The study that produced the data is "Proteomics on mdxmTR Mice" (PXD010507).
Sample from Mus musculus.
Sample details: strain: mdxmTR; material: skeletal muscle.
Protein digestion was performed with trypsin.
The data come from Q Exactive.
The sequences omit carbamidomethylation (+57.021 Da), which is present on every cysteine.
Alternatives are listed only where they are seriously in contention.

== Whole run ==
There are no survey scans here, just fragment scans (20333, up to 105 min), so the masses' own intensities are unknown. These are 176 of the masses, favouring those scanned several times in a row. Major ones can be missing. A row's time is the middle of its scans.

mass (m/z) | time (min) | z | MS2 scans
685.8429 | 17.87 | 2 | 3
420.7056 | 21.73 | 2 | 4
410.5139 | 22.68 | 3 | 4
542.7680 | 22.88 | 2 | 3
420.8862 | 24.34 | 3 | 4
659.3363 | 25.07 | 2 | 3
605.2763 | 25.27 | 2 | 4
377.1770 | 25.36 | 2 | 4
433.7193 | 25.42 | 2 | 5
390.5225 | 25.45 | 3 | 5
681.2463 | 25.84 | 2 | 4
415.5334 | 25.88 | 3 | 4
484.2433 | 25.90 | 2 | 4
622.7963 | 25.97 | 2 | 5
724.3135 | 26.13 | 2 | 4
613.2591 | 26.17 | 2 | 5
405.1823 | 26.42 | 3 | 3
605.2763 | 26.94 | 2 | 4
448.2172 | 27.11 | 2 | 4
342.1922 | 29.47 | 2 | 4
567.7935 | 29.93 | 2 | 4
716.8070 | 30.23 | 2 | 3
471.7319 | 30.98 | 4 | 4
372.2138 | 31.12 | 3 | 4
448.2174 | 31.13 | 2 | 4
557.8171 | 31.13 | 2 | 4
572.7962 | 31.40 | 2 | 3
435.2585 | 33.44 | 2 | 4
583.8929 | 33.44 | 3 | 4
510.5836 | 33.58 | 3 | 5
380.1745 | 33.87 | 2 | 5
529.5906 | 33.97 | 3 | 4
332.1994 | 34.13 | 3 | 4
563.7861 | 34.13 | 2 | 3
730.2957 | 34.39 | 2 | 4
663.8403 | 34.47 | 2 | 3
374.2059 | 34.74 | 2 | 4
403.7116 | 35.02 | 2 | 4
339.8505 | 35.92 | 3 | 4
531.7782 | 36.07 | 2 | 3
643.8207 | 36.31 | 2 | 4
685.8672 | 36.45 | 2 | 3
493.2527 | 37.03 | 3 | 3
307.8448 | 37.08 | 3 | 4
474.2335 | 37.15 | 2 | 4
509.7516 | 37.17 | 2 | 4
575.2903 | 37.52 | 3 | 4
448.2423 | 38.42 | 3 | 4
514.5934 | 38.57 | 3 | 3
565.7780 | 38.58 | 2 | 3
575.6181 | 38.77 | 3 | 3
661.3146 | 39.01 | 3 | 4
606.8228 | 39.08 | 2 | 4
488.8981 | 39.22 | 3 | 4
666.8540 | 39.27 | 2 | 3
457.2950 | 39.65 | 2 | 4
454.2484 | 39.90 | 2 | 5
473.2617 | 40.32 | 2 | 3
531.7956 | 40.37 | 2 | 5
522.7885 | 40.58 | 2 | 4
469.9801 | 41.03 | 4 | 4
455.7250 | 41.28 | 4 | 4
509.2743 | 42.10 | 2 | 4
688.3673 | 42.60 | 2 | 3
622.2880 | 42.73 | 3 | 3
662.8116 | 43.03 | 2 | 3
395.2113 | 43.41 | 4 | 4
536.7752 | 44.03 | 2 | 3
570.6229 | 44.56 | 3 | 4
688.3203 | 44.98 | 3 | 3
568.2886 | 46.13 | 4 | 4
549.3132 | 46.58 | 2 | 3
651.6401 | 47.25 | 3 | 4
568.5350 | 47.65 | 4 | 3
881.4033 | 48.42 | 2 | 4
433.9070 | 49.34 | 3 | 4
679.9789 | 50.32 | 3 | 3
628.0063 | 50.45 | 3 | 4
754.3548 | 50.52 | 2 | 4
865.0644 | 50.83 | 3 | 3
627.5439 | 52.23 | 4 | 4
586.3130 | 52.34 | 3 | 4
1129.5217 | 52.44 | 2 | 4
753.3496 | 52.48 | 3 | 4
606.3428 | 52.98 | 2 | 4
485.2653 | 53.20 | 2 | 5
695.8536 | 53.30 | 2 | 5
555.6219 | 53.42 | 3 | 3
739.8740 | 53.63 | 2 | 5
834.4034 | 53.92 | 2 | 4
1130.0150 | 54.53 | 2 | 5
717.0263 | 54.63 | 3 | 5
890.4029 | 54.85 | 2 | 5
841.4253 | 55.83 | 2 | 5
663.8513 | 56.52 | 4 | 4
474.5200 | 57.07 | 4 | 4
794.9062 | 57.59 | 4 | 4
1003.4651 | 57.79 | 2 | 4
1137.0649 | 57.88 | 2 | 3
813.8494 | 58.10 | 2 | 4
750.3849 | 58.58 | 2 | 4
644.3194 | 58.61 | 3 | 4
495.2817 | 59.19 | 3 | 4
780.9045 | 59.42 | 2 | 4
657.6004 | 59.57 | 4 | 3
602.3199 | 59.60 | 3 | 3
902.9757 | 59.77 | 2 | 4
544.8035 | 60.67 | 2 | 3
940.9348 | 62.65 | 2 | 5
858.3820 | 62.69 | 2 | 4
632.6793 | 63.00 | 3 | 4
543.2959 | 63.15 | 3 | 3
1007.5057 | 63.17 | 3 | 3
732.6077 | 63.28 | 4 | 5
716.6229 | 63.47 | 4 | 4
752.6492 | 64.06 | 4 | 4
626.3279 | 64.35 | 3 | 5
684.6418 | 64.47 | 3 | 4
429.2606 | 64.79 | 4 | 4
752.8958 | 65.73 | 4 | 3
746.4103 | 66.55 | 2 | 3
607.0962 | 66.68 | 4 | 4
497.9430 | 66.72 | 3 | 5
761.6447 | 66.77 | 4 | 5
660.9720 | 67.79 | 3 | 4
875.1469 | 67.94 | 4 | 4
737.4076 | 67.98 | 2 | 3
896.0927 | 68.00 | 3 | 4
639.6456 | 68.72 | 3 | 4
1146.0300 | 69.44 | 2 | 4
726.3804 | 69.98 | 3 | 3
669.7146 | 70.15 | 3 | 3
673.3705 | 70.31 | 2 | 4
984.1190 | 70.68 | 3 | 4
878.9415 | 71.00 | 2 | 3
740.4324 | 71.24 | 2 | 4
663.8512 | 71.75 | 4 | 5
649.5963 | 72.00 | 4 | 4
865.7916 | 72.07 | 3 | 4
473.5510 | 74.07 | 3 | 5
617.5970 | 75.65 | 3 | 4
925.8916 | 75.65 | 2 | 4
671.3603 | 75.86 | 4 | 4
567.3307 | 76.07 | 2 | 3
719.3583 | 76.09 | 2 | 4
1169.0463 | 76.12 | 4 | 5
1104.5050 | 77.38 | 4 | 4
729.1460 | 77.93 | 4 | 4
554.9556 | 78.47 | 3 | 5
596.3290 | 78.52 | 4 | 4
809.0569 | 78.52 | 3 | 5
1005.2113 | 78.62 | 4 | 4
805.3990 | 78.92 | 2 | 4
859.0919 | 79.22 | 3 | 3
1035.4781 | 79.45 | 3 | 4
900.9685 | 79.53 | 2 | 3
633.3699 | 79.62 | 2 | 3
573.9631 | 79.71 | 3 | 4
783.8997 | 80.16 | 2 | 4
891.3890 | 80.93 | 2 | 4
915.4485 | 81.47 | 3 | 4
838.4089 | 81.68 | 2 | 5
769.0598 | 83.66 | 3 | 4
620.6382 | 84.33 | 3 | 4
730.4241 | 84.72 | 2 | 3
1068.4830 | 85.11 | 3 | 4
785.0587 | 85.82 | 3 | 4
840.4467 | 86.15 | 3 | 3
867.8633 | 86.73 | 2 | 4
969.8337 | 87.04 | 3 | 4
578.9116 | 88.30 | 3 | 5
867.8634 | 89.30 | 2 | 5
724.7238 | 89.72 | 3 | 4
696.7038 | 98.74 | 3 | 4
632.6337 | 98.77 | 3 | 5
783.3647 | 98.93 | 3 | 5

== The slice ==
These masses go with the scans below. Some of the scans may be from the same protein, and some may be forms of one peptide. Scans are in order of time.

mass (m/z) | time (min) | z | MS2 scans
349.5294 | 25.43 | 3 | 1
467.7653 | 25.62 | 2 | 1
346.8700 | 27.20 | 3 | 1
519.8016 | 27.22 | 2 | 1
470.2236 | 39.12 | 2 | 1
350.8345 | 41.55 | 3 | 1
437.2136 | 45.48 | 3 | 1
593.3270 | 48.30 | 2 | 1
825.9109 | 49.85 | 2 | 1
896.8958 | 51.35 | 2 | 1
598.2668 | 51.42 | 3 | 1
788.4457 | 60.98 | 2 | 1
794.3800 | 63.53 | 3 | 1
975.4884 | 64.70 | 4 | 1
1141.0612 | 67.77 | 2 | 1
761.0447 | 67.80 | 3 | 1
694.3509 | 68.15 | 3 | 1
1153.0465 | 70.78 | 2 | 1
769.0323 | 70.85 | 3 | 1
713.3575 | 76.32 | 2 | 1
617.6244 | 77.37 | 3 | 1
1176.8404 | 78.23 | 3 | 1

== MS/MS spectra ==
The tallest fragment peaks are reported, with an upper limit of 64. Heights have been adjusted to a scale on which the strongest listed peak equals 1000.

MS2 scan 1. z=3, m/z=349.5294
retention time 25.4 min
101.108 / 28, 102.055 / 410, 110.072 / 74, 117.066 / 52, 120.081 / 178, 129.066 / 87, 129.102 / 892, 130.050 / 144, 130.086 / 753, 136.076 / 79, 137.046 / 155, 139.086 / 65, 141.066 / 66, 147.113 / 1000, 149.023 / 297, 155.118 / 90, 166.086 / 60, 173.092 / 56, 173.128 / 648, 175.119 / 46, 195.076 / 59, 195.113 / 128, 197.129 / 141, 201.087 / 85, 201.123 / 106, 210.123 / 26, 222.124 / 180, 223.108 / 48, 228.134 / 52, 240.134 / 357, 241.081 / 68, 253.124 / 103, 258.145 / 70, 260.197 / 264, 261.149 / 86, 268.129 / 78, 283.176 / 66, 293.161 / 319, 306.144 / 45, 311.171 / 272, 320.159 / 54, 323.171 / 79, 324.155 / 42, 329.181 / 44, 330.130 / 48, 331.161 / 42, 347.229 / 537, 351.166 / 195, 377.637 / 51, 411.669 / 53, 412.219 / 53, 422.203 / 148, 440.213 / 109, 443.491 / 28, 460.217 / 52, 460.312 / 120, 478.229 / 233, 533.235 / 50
Top candidate: EKAEELSLK
Probability: 0.99
Peak labels: 147.113 [y1] | 129.102 [y1-H2O] | 130.086 [y1-NH3] | 173.128 [LS-CO internal] | 347.229 [y3] | 102.055 [a1] | 240.134 [b2-H2O] | 311.171 [b3-H2O] | 260.197 [y2] | 460.312 [y4] | 440.213 [b4-H2O] | 201.123 [LS internal] | 201.087 [AE internal] | 258.145 [b2] | 173.092 [AE-CO internal] | 330.130 [AEE internal] | 329.181 [b3] | 101.108 [immonium K]

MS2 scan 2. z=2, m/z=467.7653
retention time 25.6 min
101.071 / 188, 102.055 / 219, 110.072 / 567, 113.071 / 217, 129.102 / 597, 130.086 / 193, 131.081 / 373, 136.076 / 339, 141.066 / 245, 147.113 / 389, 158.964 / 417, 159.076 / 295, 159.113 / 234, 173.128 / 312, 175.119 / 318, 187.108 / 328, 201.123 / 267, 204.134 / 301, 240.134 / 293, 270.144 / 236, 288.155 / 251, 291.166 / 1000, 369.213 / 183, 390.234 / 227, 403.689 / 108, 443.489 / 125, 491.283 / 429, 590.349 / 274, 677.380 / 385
Top candidate: GTVSVTVSGK
Probability: 0.99
Peak labels: 291.166 [y3] | 129.102 [y1-H2O] | 491.283 [y5] | 147.113 [y1] | 677.380 [y7] | 131.081 [a2] | 187.108 [y2-NH3] | 173.128 [TV-CO internal] | 204.134 [y2] | 159.076 [b2] | 240.134 [b3-H2O] | 590.349 [y6] | 201.123 [TV internal] | 288.155 [TVS internal] | 141.066 [b2-H2O] | 270.144 [TVS-H2O internal] | 390.234 [y4] | 130.086 [y1-NH3]

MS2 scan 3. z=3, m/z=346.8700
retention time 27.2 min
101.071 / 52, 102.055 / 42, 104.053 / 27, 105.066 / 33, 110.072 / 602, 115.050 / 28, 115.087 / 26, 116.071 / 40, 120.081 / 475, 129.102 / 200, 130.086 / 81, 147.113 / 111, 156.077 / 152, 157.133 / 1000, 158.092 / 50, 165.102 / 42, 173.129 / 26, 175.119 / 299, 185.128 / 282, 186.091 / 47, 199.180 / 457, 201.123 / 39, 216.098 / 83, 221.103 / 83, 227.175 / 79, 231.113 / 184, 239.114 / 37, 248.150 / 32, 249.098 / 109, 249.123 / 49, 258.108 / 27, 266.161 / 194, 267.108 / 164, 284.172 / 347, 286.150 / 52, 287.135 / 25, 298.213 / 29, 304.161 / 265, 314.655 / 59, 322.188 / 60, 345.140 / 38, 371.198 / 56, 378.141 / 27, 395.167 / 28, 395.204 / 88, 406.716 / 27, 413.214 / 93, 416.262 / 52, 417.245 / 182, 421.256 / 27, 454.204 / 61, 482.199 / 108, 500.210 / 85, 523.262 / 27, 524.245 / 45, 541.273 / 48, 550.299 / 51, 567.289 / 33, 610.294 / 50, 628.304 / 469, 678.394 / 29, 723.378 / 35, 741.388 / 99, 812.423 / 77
Top candidate: LLALSQEHK
Probability: 0.99
Peak labels: 110.072 [immonium H] | 628.304 [y5] | 199.180 [a2] | 284.172 [y2] | 129.102 [y1-H2O] | 266.161 [y2-H2O] | 147.113 [y1] | 482.199 [SQEH internal] | 741.388 [y6] | 413.214 [y3] | 395.204 [y3-H2O] | 130.086 [y1-NH3] | 227.175 [b2] | 812.423 [y7] | 314.655 [y5++] | 371.198 [y6++] | 101.071 [immonium Q] | 610.294 [y5-H2O] | 541.273 [y4] | 524.245 [y4-NH3] | 102.055 [immonium E] | 345.140 [SQE internal] | 723.378 [y6-H2O] | 298.213 [b3] | 395.167 [QEH internal] | 523.262 [y4-H2O] | 406.716 [y7++]

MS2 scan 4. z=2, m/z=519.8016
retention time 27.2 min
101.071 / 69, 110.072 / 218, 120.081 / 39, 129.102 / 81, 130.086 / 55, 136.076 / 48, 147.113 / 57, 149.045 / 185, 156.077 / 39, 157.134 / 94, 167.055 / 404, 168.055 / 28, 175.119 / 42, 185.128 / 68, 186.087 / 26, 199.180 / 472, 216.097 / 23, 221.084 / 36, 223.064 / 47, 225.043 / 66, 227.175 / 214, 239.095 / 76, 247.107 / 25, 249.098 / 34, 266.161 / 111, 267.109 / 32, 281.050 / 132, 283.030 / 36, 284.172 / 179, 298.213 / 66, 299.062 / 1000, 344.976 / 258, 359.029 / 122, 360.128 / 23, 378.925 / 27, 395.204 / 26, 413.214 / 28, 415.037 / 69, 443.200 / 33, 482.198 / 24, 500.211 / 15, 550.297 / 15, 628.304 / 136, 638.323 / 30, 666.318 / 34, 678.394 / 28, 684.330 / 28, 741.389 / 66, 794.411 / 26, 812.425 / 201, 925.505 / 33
Same neutral mass as scan 3, at another charge and at about the same time. Recurring here: that scan's b2, b3, y1, y2, y3, y5, y6 and y7.
Top candidate: LLALSQEHK
Probability: 0.99
Peak labels: 199.180 [a2] | 110.072 [immonium H] | 227.175 [b2] | 812.425 [y7] | 284.172 [y2] | 628.304 [y5] | 266.161 [y2-H2O] | 129.102 [y1-H2O] | 101.071 [immonium Q] | 741.389 [y6] | 298.213 [b3] | 147.113 [y1] | 130.086 [y1-NH3] | 925.505 [y8] | 413.214 [y3] | 794.411 [y7-H2O] | 395.204 [y3-H2O] | 482.198 [SQEH internal]

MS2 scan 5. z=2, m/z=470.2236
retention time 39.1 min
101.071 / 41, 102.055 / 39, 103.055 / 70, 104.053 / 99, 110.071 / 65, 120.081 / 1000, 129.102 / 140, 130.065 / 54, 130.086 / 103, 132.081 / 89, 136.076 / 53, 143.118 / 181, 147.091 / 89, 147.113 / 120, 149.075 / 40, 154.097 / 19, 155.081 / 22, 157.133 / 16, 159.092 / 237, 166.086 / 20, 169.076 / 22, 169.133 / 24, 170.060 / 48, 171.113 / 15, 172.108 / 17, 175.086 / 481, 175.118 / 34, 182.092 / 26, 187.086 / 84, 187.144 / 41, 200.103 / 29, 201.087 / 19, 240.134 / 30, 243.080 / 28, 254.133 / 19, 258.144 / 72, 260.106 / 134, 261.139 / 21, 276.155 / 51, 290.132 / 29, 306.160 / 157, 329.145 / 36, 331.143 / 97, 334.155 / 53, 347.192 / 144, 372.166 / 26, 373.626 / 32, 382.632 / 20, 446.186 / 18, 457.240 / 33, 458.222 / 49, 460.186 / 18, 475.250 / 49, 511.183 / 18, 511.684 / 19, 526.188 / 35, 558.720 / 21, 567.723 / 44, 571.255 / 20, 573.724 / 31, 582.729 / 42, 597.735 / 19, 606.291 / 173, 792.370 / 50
Top candidate: FWMQAEK
Probability: 0.99
Peak labels: 120.081 [immonium F] | 159.092 [immonium W] | 606.291 [y5] | 306.160 [a2] | 347.192 [y3] | 129.102 [y1-H2O] | 260.106 [MQ internal] | 147.113 [y1] | 130.086 [y1-NH3] | 104.053 [immonium M] | 331.143 [MQA internal] | 258.144 [y2-H2O] | 334.155 [b2] | 276.155 [y2] | 792.370 [y6] | 458.222 [y4-NH3] | 475.250 [y4] | 101.071 [immonium Q] | 102.055 [immonium E] | 329.145 [QAE internal] | 457.240 [y4-H2O] | 200.103 [QA internal] | 201.087 [AE internal] | 460.186 [MQAE internal] | 446.186 [WMQ internal] | 172.108 [QA-CO internal]

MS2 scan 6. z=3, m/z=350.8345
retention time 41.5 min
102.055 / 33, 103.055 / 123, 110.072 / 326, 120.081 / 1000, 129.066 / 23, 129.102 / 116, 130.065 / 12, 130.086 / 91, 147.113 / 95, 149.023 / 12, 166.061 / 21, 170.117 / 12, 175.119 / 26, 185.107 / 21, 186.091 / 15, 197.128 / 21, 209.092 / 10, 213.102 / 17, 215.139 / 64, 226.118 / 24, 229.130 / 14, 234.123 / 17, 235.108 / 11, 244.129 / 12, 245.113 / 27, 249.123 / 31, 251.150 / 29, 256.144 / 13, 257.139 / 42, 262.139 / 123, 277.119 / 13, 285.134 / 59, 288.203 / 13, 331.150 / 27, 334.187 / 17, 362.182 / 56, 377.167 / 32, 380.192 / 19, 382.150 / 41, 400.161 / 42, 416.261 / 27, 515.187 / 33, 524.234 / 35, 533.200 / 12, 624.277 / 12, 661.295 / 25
Top candidate: FEIHFDDK
Probability: 0.99
Peak labels: 120.081 [immonium F] | 110.072 [immonium H] | 262.139 [y2] | 129.102 [y1-H2O] | 147.113 [y1] | 130.086 [y1-NH3] | 285.134 [HF internal] | 362.182 [EIH-H2O internal] | 400.161 [HFD internal] | 257.139 [HF-CO internal] | 524.234 [y4] | 102.055 [immonium E] | 515.187 [HFDD internal] | 377.167 [y3] | 249.123 [a2] | 251.150 [IH internal] | 331.150 [y5++] | 245.113 [y2-NH3] | 661.295 [y5] | 380.192 [EIH internal] | 277.119 [b2] | 244.129 [y2-H2O]

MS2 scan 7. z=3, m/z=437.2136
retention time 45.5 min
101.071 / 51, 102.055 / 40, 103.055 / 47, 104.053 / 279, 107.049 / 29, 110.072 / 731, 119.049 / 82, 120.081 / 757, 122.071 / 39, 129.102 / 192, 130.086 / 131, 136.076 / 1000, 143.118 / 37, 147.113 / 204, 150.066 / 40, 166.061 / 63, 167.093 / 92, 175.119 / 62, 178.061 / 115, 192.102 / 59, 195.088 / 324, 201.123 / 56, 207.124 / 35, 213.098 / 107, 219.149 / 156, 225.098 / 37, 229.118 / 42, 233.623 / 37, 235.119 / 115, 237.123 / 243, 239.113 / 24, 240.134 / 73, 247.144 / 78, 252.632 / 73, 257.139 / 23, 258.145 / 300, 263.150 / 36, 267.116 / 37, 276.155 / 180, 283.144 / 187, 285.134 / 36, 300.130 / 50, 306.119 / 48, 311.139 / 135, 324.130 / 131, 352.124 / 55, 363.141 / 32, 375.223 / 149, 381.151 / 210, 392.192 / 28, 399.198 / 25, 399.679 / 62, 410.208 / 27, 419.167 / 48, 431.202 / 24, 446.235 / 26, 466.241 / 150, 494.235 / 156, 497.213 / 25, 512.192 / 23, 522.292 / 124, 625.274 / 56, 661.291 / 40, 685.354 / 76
Top candidate: GHEGIMYFVEK
Probability: 0.99
Peak labels: 136.076 [immonium Y] | 120.081 [immonium F] | 110.072 [immonium H] | 195.088 [b2] | 258.145 [y2-H2O] | 104.053 [immonium M] | 381.151 [b4] | 147.113 [y1] | 129.102 [y1-H2O] | 283.144 [YF-CO internal] | 276.155 [y2] | 494.235 [b5] | 219.149 [FV-CO internal] | 466.241 [a5] | 375.223 [y3] | 311.139 [YF internal] | 130.086 [y1-NH3] | 324.130 [b3] | 522.292 [y4] | 167.093 [a2] | 247.144 [FV internal] | 685.354 [y5] | 201.123 [VE-CO internal] | 625.274 [b6] | 306.119 [b3-H2O] | 229.118 [VE internal] | 102.055 [immonium E] | 363.141 [b4-H2O] | 410.208 [YFV internal]

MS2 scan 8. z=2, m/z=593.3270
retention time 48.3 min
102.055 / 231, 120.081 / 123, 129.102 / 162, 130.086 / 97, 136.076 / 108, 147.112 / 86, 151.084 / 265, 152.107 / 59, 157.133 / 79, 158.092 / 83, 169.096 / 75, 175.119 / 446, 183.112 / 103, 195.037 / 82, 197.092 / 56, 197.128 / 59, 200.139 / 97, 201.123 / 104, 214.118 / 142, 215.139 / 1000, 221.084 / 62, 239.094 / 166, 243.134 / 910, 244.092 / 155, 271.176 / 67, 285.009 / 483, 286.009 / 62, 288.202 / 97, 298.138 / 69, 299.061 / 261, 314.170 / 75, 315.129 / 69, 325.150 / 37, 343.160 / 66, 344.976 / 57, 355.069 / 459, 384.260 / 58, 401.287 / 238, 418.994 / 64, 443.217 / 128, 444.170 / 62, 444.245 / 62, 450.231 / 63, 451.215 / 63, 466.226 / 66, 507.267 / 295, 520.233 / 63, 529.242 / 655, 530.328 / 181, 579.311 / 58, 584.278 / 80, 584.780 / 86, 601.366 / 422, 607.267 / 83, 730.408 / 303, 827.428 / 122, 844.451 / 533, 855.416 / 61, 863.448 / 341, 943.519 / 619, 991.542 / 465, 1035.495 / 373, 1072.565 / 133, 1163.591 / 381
Top candidate: LEVNEAELLR
Probability: 0.99
Peak labels: 215.139 [a2] | 243.134 [b2] | 943.519 [y8] | 844.451 [y7] | 175.119 [y1] | 601.366 [y5] | 730.408 [y6] | 401.287 [y3] | 102.055 [immonium E] | 530.328 [y4] | 244.092 [NE internal] | 214.118 [VN internal] | 1072.565 [y9] | 827.428 [y7-NH3] | 288.202 [y2] | 158.092 [y1-NH3] | 314.170 [AEL internal] | 315.129 [NEA internal] | 271.176 [y2-NH3] | 343.160 [EVN internal] | 444.170 [NEAE internal] | 384.260 [y3-NH3] | 325.150 [EVN-H2O internal]

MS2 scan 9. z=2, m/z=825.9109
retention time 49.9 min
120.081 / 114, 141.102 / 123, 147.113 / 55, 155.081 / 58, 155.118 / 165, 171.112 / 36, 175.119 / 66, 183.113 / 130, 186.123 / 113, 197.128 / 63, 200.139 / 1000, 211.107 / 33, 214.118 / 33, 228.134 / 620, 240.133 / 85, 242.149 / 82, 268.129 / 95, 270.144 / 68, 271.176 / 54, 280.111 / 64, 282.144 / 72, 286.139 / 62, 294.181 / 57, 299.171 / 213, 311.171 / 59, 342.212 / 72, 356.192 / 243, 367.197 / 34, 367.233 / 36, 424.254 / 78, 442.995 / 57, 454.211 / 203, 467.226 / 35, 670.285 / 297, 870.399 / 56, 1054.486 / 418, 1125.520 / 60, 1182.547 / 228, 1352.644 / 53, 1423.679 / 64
Top candidate: NIAGLGAPSTVSECFK
Probability: 0.99
Peak labels: 200.139 [a2] | 228.134 [b2] | 1054.486 [y9] | 670.285 [y5] | 356.192 [b4] | 1182.547 [y11] | 299.171 [b3] | 454.211 [y3] | 120.081 [immonium F] | 268.129 [PST-H2O internal] | 242.149 [IAG internal] | 282.144 [b3-NH3] | 1423.679 [y14] | 286.139 [PST internal] | 1125.520 [y10] | 294.181 [y2] | 870.399 [y7] | 147.113 [y1] | 271.176 [a3] | 1352.644 [y13] | 171.112 [GL internal] | 211.107 [b2-NH3]

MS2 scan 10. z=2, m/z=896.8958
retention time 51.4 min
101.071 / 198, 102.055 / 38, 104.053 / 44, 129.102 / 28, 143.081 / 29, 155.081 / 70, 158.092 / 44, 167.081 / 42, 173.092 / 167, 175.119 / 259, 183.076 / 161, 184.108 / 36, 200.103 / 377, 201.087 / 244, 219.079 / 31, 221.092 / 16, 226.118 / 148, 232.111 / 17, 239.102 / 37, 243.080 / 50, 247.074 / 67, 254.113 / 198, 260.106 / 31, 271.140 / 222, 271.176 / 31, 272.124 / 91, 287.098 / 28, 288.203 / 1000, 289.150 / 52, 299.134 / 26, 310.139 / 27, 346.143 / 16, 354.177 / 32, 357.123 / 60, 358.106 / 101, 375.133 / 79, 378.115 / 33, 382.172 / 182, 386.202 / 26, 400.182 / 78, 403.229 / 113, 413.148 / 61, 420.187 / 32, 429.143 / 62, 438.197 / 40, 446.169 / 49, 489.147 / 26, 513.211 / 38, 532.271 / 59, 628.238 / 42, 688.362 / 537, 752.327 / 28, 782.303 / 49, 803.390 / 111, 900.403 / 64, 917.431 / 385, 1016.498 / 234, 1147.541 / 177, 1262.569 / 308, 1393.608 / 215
Top candidate: EAAQMDMVNDGVEDLR
Probability: 0.99
Peak labels: 288.203 [y2] | 688.362 [y6] | 917.431 [y8] | 200.103 [AQ internal] | 1262.569 [y11] | 175.119 [y1] | 201.087 [b2] | 1016.498 [y9] | 271.140 [AAQ internal] | 1393.608 [y12] | 254.113 [b3-H2O] | 101.071 [immonium Q] | 382.172 [b4-H2O] | 1147.541 [y10] | 173.092 [a2] | 183.076 [b2-H2O] | 403.229 [y3] | 803.390 [y7] | 272.124 [b3] | 375.133 [QMD internal] | 400.182 [b4] | 247.074 [MD internal] | 900.403 [y8-NH3] | 532.271 [y4] | 446.169 [AQMD internal] | 104.053 [immonium M] | 158.092 [y1-NH3] | 628.238 [b6-H2O] | 102.055 [a1] | 513.211 [b5-H2O] | 378.115 [MDM internal] | 219.079 [MD-CO internal] | 260.106 [QM internal] | 271.176 [y2-NH3] | 143.081 [AA internal] | 287.098 [NDG internal] | 752.327 [y13-H2O++] | 386.202 [y3-NH3] | 232.111 [QM-CO internal] | 346.143 [DMV internal]

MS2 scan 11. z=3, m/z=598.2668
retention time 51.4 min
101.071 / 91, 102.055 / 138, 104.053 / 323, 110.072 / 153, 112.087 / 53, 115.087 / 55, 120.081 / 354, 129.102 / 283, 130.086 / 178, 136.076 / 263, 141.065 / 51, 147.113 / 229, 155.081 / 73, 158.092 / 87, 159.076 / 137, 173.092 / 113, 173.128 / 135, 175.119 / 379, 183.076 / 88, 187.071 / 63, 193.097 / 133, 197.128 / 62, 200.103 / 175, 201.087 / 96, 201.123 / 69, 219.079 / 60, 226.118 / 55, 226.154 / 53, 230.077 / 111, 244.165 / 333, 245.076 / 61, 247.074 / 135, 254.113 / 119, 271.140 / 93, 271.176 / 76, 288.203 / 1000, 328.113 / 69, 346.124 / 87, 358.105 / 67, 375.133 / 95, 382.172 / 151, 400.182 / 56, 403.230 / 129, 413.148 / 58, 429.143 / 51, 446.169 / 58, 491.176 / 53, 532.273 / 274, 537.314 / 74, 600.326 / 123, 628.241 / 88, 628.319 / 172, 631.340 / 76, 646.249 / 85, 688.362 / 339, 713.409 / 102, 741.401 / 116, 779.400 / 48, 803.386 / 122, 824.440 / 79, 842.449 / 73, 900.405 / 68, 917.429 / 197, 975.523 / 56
Same neutral mass as scan 10, in a different charge state and at about the same time. Shared peaks include that scan's b4, y1, y2, y3, y4, y6, y7 and y8.
Top candidate: EAAQMDMVNDGVEDLR
Probability: 0.99
Peak labels: 288.203 [y2] | 175.119 [y1] | 688.362 [y6] | 104.053 [immonium M] | 532.273 [y4] | 917.429 [y8] | 200.103 [AQ internal] | 382.172 [b4-H2O] | 102.055 [a1] | 247.074 [MD internal] | 403.230 [y3] | 803.386 [y7] | 254.113 [b3-H2O] | 173.092 [a2] | 230.077 [ND internal] | 201.087 [b2] | 375.133 [QMD internal] | 271.140 [AAQ internal] | 101.071 [immonium Q] | 628.241 [b6-H2O] | 183.076 [b2-H2O] | 158.092 [y1-NH3] | 646.249 [b6] | 271.176 [y2-NH3] | 631.340 [y5] | 900.405 [y8-NH3] | 245.076 [ED internal] | 219.079 [MD-CO internal] | 446.169 [AQMD internal] | 400.182 [b4] | 112.087 [immonium R-NH3]

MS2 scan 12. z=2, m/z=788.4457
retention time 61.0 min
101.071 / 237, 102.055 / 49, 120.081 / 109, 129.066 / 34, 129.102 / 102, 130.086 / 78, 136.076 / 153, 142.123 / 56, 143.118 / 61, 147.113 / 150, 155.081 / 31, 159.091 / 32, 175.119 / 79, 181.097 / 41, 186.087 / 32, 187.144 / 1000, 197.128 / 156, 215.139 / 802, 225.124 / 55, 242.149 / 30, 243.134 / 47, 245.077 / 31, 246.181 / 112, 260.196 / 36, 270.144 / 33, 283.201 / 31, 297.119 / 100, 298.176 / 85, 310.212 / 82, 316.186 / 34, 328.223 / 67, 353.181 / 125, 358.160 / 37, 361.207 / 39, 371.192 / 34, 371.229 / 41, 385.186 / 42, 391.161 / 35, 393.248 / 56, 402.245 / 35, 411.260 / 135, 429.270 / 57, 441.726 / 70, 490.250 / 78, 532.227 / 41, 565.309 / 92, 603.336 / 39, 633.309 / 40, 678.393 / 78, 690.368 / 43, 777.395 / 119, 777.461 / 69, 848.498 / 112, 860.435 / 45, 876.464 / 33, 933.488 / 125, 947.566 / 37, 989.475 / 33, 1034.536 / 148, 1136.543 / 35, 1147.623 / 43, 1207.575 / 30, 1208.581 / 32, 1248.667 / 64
Top candidate: TILTLTGVSSLEDVK
Probability: 0.99
Peak labels: 187.144 [a2] | 215.139 [b2] | 197.128 [b2-H2O] | 147.113 [y1] | 1034.536 [y10] | 411.260 [b4-H2O] | 933.488 [y9] | 777.395 [y7] | 246.181 [y2] | 129.102 [y1-H2O] | 565.309 [y11-H2O++] | 298.176 [TLT-H2O internal] | 310.212 [b3-H2O] | 130.086 [y1-NH3] | 490.250 [y4] | 328.223 [b3] | 1248.667 [y12] | 429.270 [b4] | 102.055 [immonium E] | 690.368 [y6] | 1147.623 [y11] | 371.229 [LTGV internal] | 603.336 [y5] | 361.207 [y3] | 358.160 [LED internal] | 316.186 [TLT internal] | 876.464 [y8] | 245.077 [ED internal]
Probably mixed in: ELQAFENIEDEIK/2 at m/z 789.39, with 243.134 [b2] | 260.196 [y2] | 371.192 [b3] | 633.309 [y5] | 860.435 [y7] | 989.475 [y8] | 1136.543 [y9] | 1207.575 [y10]

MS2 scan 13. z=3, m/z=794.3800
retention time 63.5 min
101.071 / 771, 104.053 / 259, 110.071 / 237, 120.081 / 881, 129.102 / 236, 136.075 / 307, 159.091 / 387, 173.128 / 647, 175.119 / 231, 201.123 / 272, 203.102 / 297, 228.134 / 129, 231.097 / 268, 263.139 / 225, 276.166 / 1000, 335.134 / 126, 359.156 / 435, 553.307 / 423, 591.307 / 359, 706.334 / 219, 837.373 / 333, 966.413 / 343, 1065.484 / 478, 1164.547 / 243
Top candidate: TEQVTFGGPTAQVVEMDLSDTR
Probability: 0.90
Peak labels: 276.166 [y2] | 120.081 [immonium F] | 101.071 [immonium Q] | 173.128 [VT-CO internal] | 1065.484 [y9] | 359.156 [b3] | 591.307 [y5] | 966.413 [y8] | 837.373 [y7] | 203.102 [a2] | 201.123 [VT internal] | 231.097 [b2] | 104.053 [immonium M] | 1164.547 [y10] | 175.119 [y1] | 706.334 [b6] | 228.134 [QV internal]

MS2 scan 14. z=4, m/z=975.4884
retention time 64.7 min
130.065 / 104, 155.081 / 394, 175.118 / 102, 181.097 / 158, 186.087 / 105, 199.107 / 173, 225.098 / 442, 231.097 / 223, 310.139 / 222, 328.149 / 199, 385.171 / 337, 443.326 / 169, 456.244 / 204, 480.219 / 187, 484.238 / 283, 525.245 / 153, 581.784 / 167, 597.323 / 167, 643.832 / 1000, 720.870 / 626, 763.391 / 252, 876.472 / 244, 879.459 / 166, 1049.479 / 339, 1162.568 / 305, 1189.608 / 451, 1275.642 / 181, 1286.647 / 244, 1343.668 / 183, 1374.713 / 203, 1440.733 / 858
Top candidate: SHPSAPWTGQIIVTEEEPTEGVIPGPPTDLSVTEATR
Probability: 0.90
Peak labels: 643.832 [y12++] | 1440.733 [y14] | 720.870 [y14++] | 1189.608 [y11] | 225.098 [b2] | 155.081 [PG internal] | 1049.479 [b10] | 385.171 [PTEG internal] | 1162.568 [b11] | 484.238 [PTEGV internal] | 763.391 [y7] | 876.472 [y8] | 1286.647 [y12] | 231.097 [TE internal] | 310.139 [EPT-H2O internal] | 1374.713 [b13] | 328.149 [EPT internal] | 480.219 [b5] | 1343.668 [y13] | 1275.642 [b12] | 199.107 [PT internal] | 597.323 [PTEGVI internal] | 581.784 [b11++] | 181.097 [PT-H2O internal] | 525.245 [b10++] | 186.087 [GQ internal] | 175.118 [y1]

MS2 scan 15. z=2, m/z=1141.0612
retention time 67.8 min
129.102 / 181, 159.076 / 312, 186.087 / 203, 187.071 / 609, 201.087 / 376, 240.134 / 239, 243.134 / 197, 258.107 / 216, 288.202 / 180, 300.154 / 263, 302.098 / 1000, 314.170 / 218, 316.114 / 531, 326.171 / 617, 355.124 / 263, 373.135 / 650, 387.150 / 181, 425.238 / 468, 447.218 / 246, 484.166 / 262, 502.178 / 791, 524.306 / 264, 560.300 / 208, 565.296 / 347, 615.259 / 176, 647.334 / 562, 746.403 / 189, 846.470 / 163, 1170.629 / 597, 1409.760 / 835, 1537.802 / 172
Top candidate: DADAEIEGAPAAPLDVVSLDANK
Probability: 0.99
Peak labels: 302.098 [b3] | 1409.760 [y14] | 502.178 [b5] | 373.135 [b4] | 326.171 [PLD internal] | 187.071 [b2] | 1170.629 [y11] | 647.334 [y6] | 316.114 [DAE internal] | 425.238 [PLDV internal] | 201.087 [AE internal] | 565.296 [PAAPLD internal] | 159.076 [a2] | 524.306 [PLDVV internal] | 300.154 [IEG internal] | 355.124 [b4-H2O] | 484.166 [b5-H2O] | 447.218 [y4] | 240.134 [APA internal] | 314.170 [AEI internal] | 258.107 [ADA internal] | 560.300 [y5] | 186.087 [AN internal] | 243.134 [EI internal] | 746.403 [y7] | 387.150 [ADAE internal] | 129.102 [y1-H2O] | 615.259 [b6]

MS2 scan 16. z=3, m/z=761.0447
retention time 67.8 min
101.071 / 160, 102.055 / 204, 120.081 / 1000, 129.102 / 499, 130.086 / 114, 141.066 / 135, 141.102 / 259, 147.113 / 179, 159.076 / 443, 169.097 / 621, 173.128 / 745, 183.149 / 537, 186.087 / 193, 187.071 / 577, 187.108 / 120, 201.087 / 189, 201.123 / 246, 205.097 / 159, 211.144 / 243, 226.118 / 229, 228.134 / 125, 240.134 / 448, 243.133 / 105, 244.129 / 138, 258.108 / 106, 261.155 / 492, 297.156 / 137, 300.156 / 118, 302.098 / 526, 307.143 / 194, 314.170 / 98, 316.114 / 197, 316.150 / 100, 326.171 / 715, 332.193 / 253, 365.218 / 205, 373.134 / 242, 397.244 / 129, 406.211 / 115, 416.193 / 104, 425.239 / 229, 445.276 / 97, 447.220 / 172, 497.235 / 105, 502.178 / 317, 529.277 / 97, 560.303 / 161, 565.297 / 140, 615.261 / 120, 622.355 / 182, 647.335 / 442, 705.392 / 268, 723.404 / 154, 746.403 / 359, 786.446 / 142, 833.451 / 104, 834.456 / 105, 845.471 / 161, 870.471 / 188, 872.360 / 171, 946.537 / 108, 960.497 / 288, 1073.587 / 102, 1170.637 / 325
Same neutral mass as scan 15, in a different charge state and at about the same time. The peaks in common include that scan's b4, b5, b6, y4, y5, y6, y7 and y11.
Top candidate: DADAEIEGAPAAPLDVVSLDANK
Probability: 0.99
Peak labels: 326.171 [PLD internal] | 187.071 [b2] | 302.098 [b3] | 129.102 [y1-H2O] | 261.155 [y2] | 240.134 [APA internal] | 159.076 [a2] | 647.335 [y6] | 746.403 [y7] | 1170.637 [y11] | 502.178 [b5] | 960.497 [y9] | 332.193 [y3] | 373.134 [b4] | 425.239 [PLDV internal] | 226.118 [GAP internal] | 102.055 [immonium E] | 316.114 [DAE internal] | 147.113 [y1] | 447.220 [y4] | 872.360 [b9] | 560.303 [y5] | 845.471 [y8] | 565.297 [PAAPLD internal] | 244.129 [y2-NH3] | 297.156 [GAPA internal] | 615.261 [b6] | 300.156 [IEG internal] | 130.086 [y1-NH3] | 258.108 [ADA internal] | 1073.587 [y10] | 316.150 [SLD internal] | 314.170 [AEI internal]

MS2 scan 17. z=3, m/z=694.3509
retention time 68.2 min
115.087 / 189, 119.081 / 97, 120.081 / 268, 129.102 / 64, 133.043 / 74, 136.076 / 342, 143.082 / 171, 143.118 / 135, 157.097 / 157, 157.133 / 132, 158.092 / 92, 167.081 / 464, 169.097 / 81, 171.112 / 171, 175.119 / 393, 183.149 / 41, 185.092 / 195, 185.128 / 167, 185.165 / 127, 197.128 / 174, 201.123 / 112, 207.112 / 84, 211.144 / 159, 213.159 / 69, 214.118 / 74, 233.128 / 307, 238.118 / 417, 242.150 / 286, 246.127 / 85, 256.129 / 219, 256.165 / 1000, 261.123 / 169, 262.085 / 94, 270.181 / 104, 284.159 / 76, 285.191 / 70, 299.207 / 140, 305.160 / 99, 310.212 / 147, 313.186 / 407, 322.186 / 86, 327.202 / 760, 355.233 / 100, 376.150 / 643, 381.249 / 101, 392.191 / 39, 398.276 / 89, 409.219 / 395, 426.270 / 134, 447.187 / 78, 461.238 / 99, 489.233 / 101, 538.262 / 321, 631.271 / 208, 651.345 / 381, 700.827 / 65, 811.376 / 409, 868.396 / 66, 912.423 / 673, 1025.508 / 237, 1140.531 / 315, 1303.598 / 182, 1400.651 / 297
Top candidate: AAIAVPSAPYDITCLESFR
Probability: 0.99
Peak labels: 256.165 [b3] | 327.202 [b4] | 912.423 [y7] | 376.150 [PYD internal] | 167.081 [PS-H2O internal] | 238.118 [PSA-H2O internal] | 811.376 [y6] | 409.219 [y3] | 175.119 [y1] | 651.345 [y5] | 136.076 [immonium Y] | 538.262 [y4] | 1140.531 [y9] | 1400.651 [y11] | 120.081 [immonium F] | 1025.508 [y8] | 256.129 [PSA internal] | 631.271 [PSAPYD internal] | 185.092 [PS internal] | 115.087 [a2] | 1303.598 [y10] | 197.128 [VP internal] | 171.112 [AV internal] | 143.082 [b2] | 261.123 [y4-NH3++] | 185.128 [AI internal] | 157.097 [PS-CO internal] | 299.207 [a4] | 143.118 [AV-CO internal] | 426.270 [b5] | 157.133 [AI-CO internal] | 489.233 [PYDI internal] | 381.249 [IAVP internal] | 355.233 [AIAV internal] | 305.160 [y2-NH3] | 262.085 [TC internal] | 158.092 [y1-NH3] | 398.276 [a5] | 322.186 [y2] | 169.097 [AP internal] | 447.187 [APYD internal] | 284.159 [VPS internal] | 133.043 [immonium C(cam)] | 700.827 [y11++] | 392.191 [y3-NH3]

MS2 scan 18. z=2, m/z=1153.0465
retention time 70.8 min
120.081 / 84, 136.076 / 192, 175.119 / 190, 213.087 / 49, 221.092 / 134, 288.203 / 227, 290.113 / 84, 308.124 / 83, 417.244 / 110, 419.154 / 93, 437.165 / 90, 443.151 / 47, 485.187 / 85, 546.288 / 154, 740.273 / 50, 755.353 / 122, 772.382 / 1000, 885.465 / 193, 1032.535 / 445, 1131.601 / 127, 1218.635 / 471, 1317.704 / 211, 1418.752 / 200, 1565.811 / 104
Top candidate: YGSETSDFTVSVFIPEEELR
Probability: 0.99
Peak labels: 772.382 [y6] | 1218.635 [y10] | 1032.535 [y8] | 288.203 [y2] | 1317.704 [y11] | 1418.752 [y12] | 885.465 [y7] | 136.076 [immonium Y] | 175.119 [y1] | 546.288 [y4] | 221.092 [b2] | 1131.601 [y9] | 755.353 [y6-NH3] | 417.244 [y3] | 1565.811 [y13] | 419.154 [b4-H2O] | 437.165 [b4] | 485.187 [PEEE internal] | 290.113 [b3-H2O] | 120.081 [immonium F] | 308.124 [b3] | 740.273 [b7]

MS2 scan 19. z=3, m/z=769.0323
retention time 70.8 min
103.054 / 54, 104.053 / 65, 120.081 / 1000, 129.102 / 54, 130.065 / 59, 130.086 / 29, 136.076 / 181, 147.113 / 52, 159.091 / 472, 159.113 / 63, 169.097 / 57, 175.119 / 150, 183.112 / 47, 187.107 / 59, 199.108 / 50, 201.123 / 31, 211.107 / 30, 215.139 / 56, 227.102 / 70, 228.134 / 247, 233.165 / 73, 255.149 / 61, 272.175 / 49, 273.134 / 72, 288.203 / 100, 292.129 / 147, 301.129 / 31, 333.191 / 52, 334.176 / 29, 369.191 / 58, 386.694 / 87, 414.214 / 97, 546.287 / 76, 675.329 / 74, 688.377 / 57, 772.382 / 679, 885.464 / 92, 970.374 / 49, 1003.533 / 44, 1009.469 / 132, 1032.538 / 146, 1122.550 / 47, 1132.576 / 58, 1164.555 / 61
The same neutral mass as scan 18, in a different charge state and at about the same time. Recurring here: that scan's y1, y2, y4, y6, y7 and y8.
Top candidate: YGSETSDFTVSVFIPEEELR
Probability: 0.90
Peak labels: 120.081 [immonium F] | 772.382 [y6] | 136.076 [immonium Y] | 175.119 [y1] | 1032.538 [y8] | 288.203 [y2] | 885.464 [y7] | 386.694 [y6++] | 546.287 [y4] | 675.329 [y5] | 227.102 [PE internal] | 159.113 [VS-CO internal] | 187.107 [VS internal] | 169.097 [VS-H2O internal] | 199.108 [PE-CO internal] | 970.374 [b9-H2O] | 183.112 [TV-H2O internal] | 201.123 [TV internal] | 334.176 [SVF internal]

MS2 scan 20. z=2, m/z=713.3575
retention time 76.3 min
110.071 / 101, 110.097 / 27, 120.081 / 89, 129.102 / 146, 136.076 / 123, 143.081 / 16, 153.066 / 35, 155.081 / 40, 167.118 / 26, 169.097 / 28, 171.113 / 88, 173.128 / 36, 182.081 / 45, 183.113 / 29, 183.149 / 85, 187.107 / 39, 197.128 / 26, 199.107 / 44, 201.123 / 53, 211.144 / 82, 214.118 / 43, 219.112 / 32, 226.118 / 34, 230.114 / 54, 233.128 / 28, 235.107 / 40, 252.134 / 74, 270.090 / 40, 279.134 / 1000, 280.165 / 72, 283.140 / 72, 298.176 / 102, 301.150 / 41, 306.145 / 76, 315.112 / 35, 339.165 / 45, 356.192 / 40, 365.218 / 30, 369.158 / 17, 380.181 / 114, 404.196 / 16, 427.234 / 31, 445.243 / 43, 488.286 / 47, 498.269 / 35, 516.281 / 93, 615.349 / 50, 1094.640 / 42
Top candidate: GGVSMPLSFAVTPY
Probability: 0.80
Peak labels: 279.134 [y2] | 136.076 [immonium Y] | 380.181 [y3] | 298.176 [PLS internal] | 516.281 [PLSFA internal] | 120.081 [immonium F] | 171.113 [AV internal] | 183.149 [PL-CO internal] | 211.144 [PL internal] | 306.145 [SFA internal] | 283.140 [b4-H2O] | 280.165 [PLS-H2O internal] | 201.123 [LS internal] | 615.349 [PLSFAV internal] | 182.081 [y1] | 199.107 [TP internal] | 214.118 [b3] | 445.243 [PLSF internal] | 301.150 [b4] | 235.107 [SF internal] | 187.107 [VS internal] | 173.128 [LS-CO internal] | 219.112 [FA internal] | 183.113 [LS-H2O internal] | 169.097 [VS-H2O internal]

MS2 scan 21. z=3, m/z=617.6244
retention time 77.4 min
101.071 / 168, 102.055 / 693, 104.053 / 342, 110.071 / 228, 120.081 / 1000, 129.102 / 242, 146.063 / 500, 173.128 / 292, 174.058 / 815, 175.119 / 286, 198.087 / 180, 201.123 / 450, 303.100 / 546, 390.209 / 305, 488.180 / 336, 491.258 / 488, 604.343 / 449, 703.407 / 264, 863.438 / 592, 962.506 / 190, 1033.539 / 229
Top candidate: [+42.0106]-MEAGGLGCAVCVLTGASR
Probability: 0.99
Peak labels: 174.058 [b1] | 102.055 [immonium E] | 863.438 [y8] | 303.100 [b2] | 146.063 [a1] | 491.258 [y5] | 604.343 [y6] | 104.053 [immonium M] | 488.180 [b5] | 390.209 [y4] | 175.119 [y1] | 703.407 [y7] | 1033.539 [y10] | 962.506 [y9]

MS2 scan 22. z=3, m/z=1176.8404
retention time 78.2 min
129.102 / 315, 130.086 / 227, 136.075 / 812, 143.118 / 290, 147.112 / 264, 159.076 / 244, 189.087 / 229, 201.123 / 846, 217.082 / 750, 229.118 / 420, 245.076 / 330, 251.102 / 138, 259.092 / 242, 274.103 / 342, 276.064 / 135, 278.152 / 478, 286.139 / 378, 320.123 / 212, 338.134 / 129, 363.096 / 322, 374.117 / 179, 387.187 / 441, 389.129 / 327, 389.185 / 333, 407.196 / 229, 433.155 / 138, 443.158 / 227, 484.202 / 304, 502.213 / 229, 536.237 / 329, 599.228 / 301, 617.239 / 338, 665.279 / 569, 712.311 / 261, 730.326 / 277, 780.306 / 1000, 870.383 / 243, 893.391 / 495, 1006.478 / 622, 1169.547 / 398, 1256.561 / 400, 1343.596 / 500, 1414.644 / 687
Top candidate: DLGTDDLGTYSCDVTDTDGIASSYLIDEEEMK
Probability: 0.99
Peak labels: 780.306 [y6] | 201.123 [a2] | 136.075 [immonium Y] | 217.082 [TD internal] | 1414.644 [y12] | 1006.478 [y8] | 665.279 [y5] | 1343.596 [y11] | 893.391 [y7] | 278.152 [y2] | 387.187 [b4] | 229.118 [b2] | 1256.561 [y10] | 1169.547 [y9] | 286.139 [b3] | 274.103 [GTD internal] | 617.239 [b6] | 389.185 [y3-H2O] | 245.076 [DE internal] | 536.237 [y4] | 389.129 [GTDD internal] | 363.096 [SCD internal] | 129.102 [y1-H2O] | 484.202 [b5-H2O] | 599.228 [b6-H2O] | 730.326 [b7] | 147.112 [y1] | 712.311 [b7-H2O] | 159.076 [GT internal] | 870.383 [b9-H2O] | 259.092 [EE internal] | 189.087 [TD-CO internal] | 407.196 [y3] | 502.213 [b5] | 130.086 [y1-NH3] | 320.123 [SSY-H2O internal] | 374.117 [DEE internal] | 251.102 [YS internal] | 433.155 [TDTD internal] | 276.064 [CD internal] | 338.134 [SSY internal]

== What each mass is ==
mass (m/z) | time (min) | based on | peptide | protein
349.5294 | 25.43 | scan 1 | EKAEELSLK | Myom1
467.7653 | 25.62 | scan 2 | GTVSVTVSGK | Plg
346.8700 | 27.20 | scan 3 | LLALSQEHK | Myom1
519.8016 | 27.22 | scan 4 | LLALSQEHK | Myom1
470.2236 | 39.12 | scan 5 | FWMQAEK | Myom1
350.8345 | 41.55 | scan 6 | FEIHFDDK | Myom1
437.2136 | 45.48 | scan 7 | GHEGIMYFVEK | Myom1
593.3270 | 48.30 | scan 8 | LEVNEAELLR | Cavin1
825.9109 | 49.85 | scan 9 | NIAGLGAPSTVSECFK | Myom1
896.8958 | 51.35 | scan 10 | EAAQMDMVNDGVEDLR | Gstp1
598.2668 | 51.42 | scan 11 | EAAQMDMVNDGVEDLR | Gstp1
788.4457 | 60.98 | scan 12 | TILTLTGVSSLEDVK | Pgp
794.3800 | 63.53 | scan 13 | TEQVTFGGPTAQVVEMDLSDTR | a variant or close relative of Synm
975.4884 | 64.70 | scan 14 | SHPSAPWTGQIIVTEEEPTEGVIPGPPTDLSVTEATR | Myom1
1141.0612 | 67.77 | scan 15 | DADAEIEGAPAAPLDVVSLDANK | Myom1
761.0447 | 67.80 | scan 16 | DADAEIEGAPAAPLDVVSLDANK | Myom1
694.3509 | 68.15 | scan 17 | AAIAVPSAPYDITCLESFR | a variant or close relative of Myom1
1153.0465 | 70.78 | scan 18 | YGSETSDFTVSVFIPEEELR | Myom1
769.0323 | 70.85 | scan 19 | YGSETSDFTVSVFIPEEELR | Myom1
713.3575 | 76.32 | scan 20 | GGVSMPLSFAVTPY (uncertain) | Myom1, if the peptide is right
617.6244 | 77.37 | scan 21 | [+42.0106]-MEAGGLGCAVCVLTGASR | a variant or close relative of Spr
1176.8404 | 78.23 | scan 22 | DLGTDDLGTYSCDVTDTDGIASSYLIDEEEMK | Myom1

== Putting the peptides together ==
- Scans 1, 3, 4, 5, 6, 7, 9, 14, 15, 16, 17, 18, 19 and 22: 11 peptides of Myomesin-1 (Myom1, Q62234) or of its close relatives. Scan 20 may belong here too.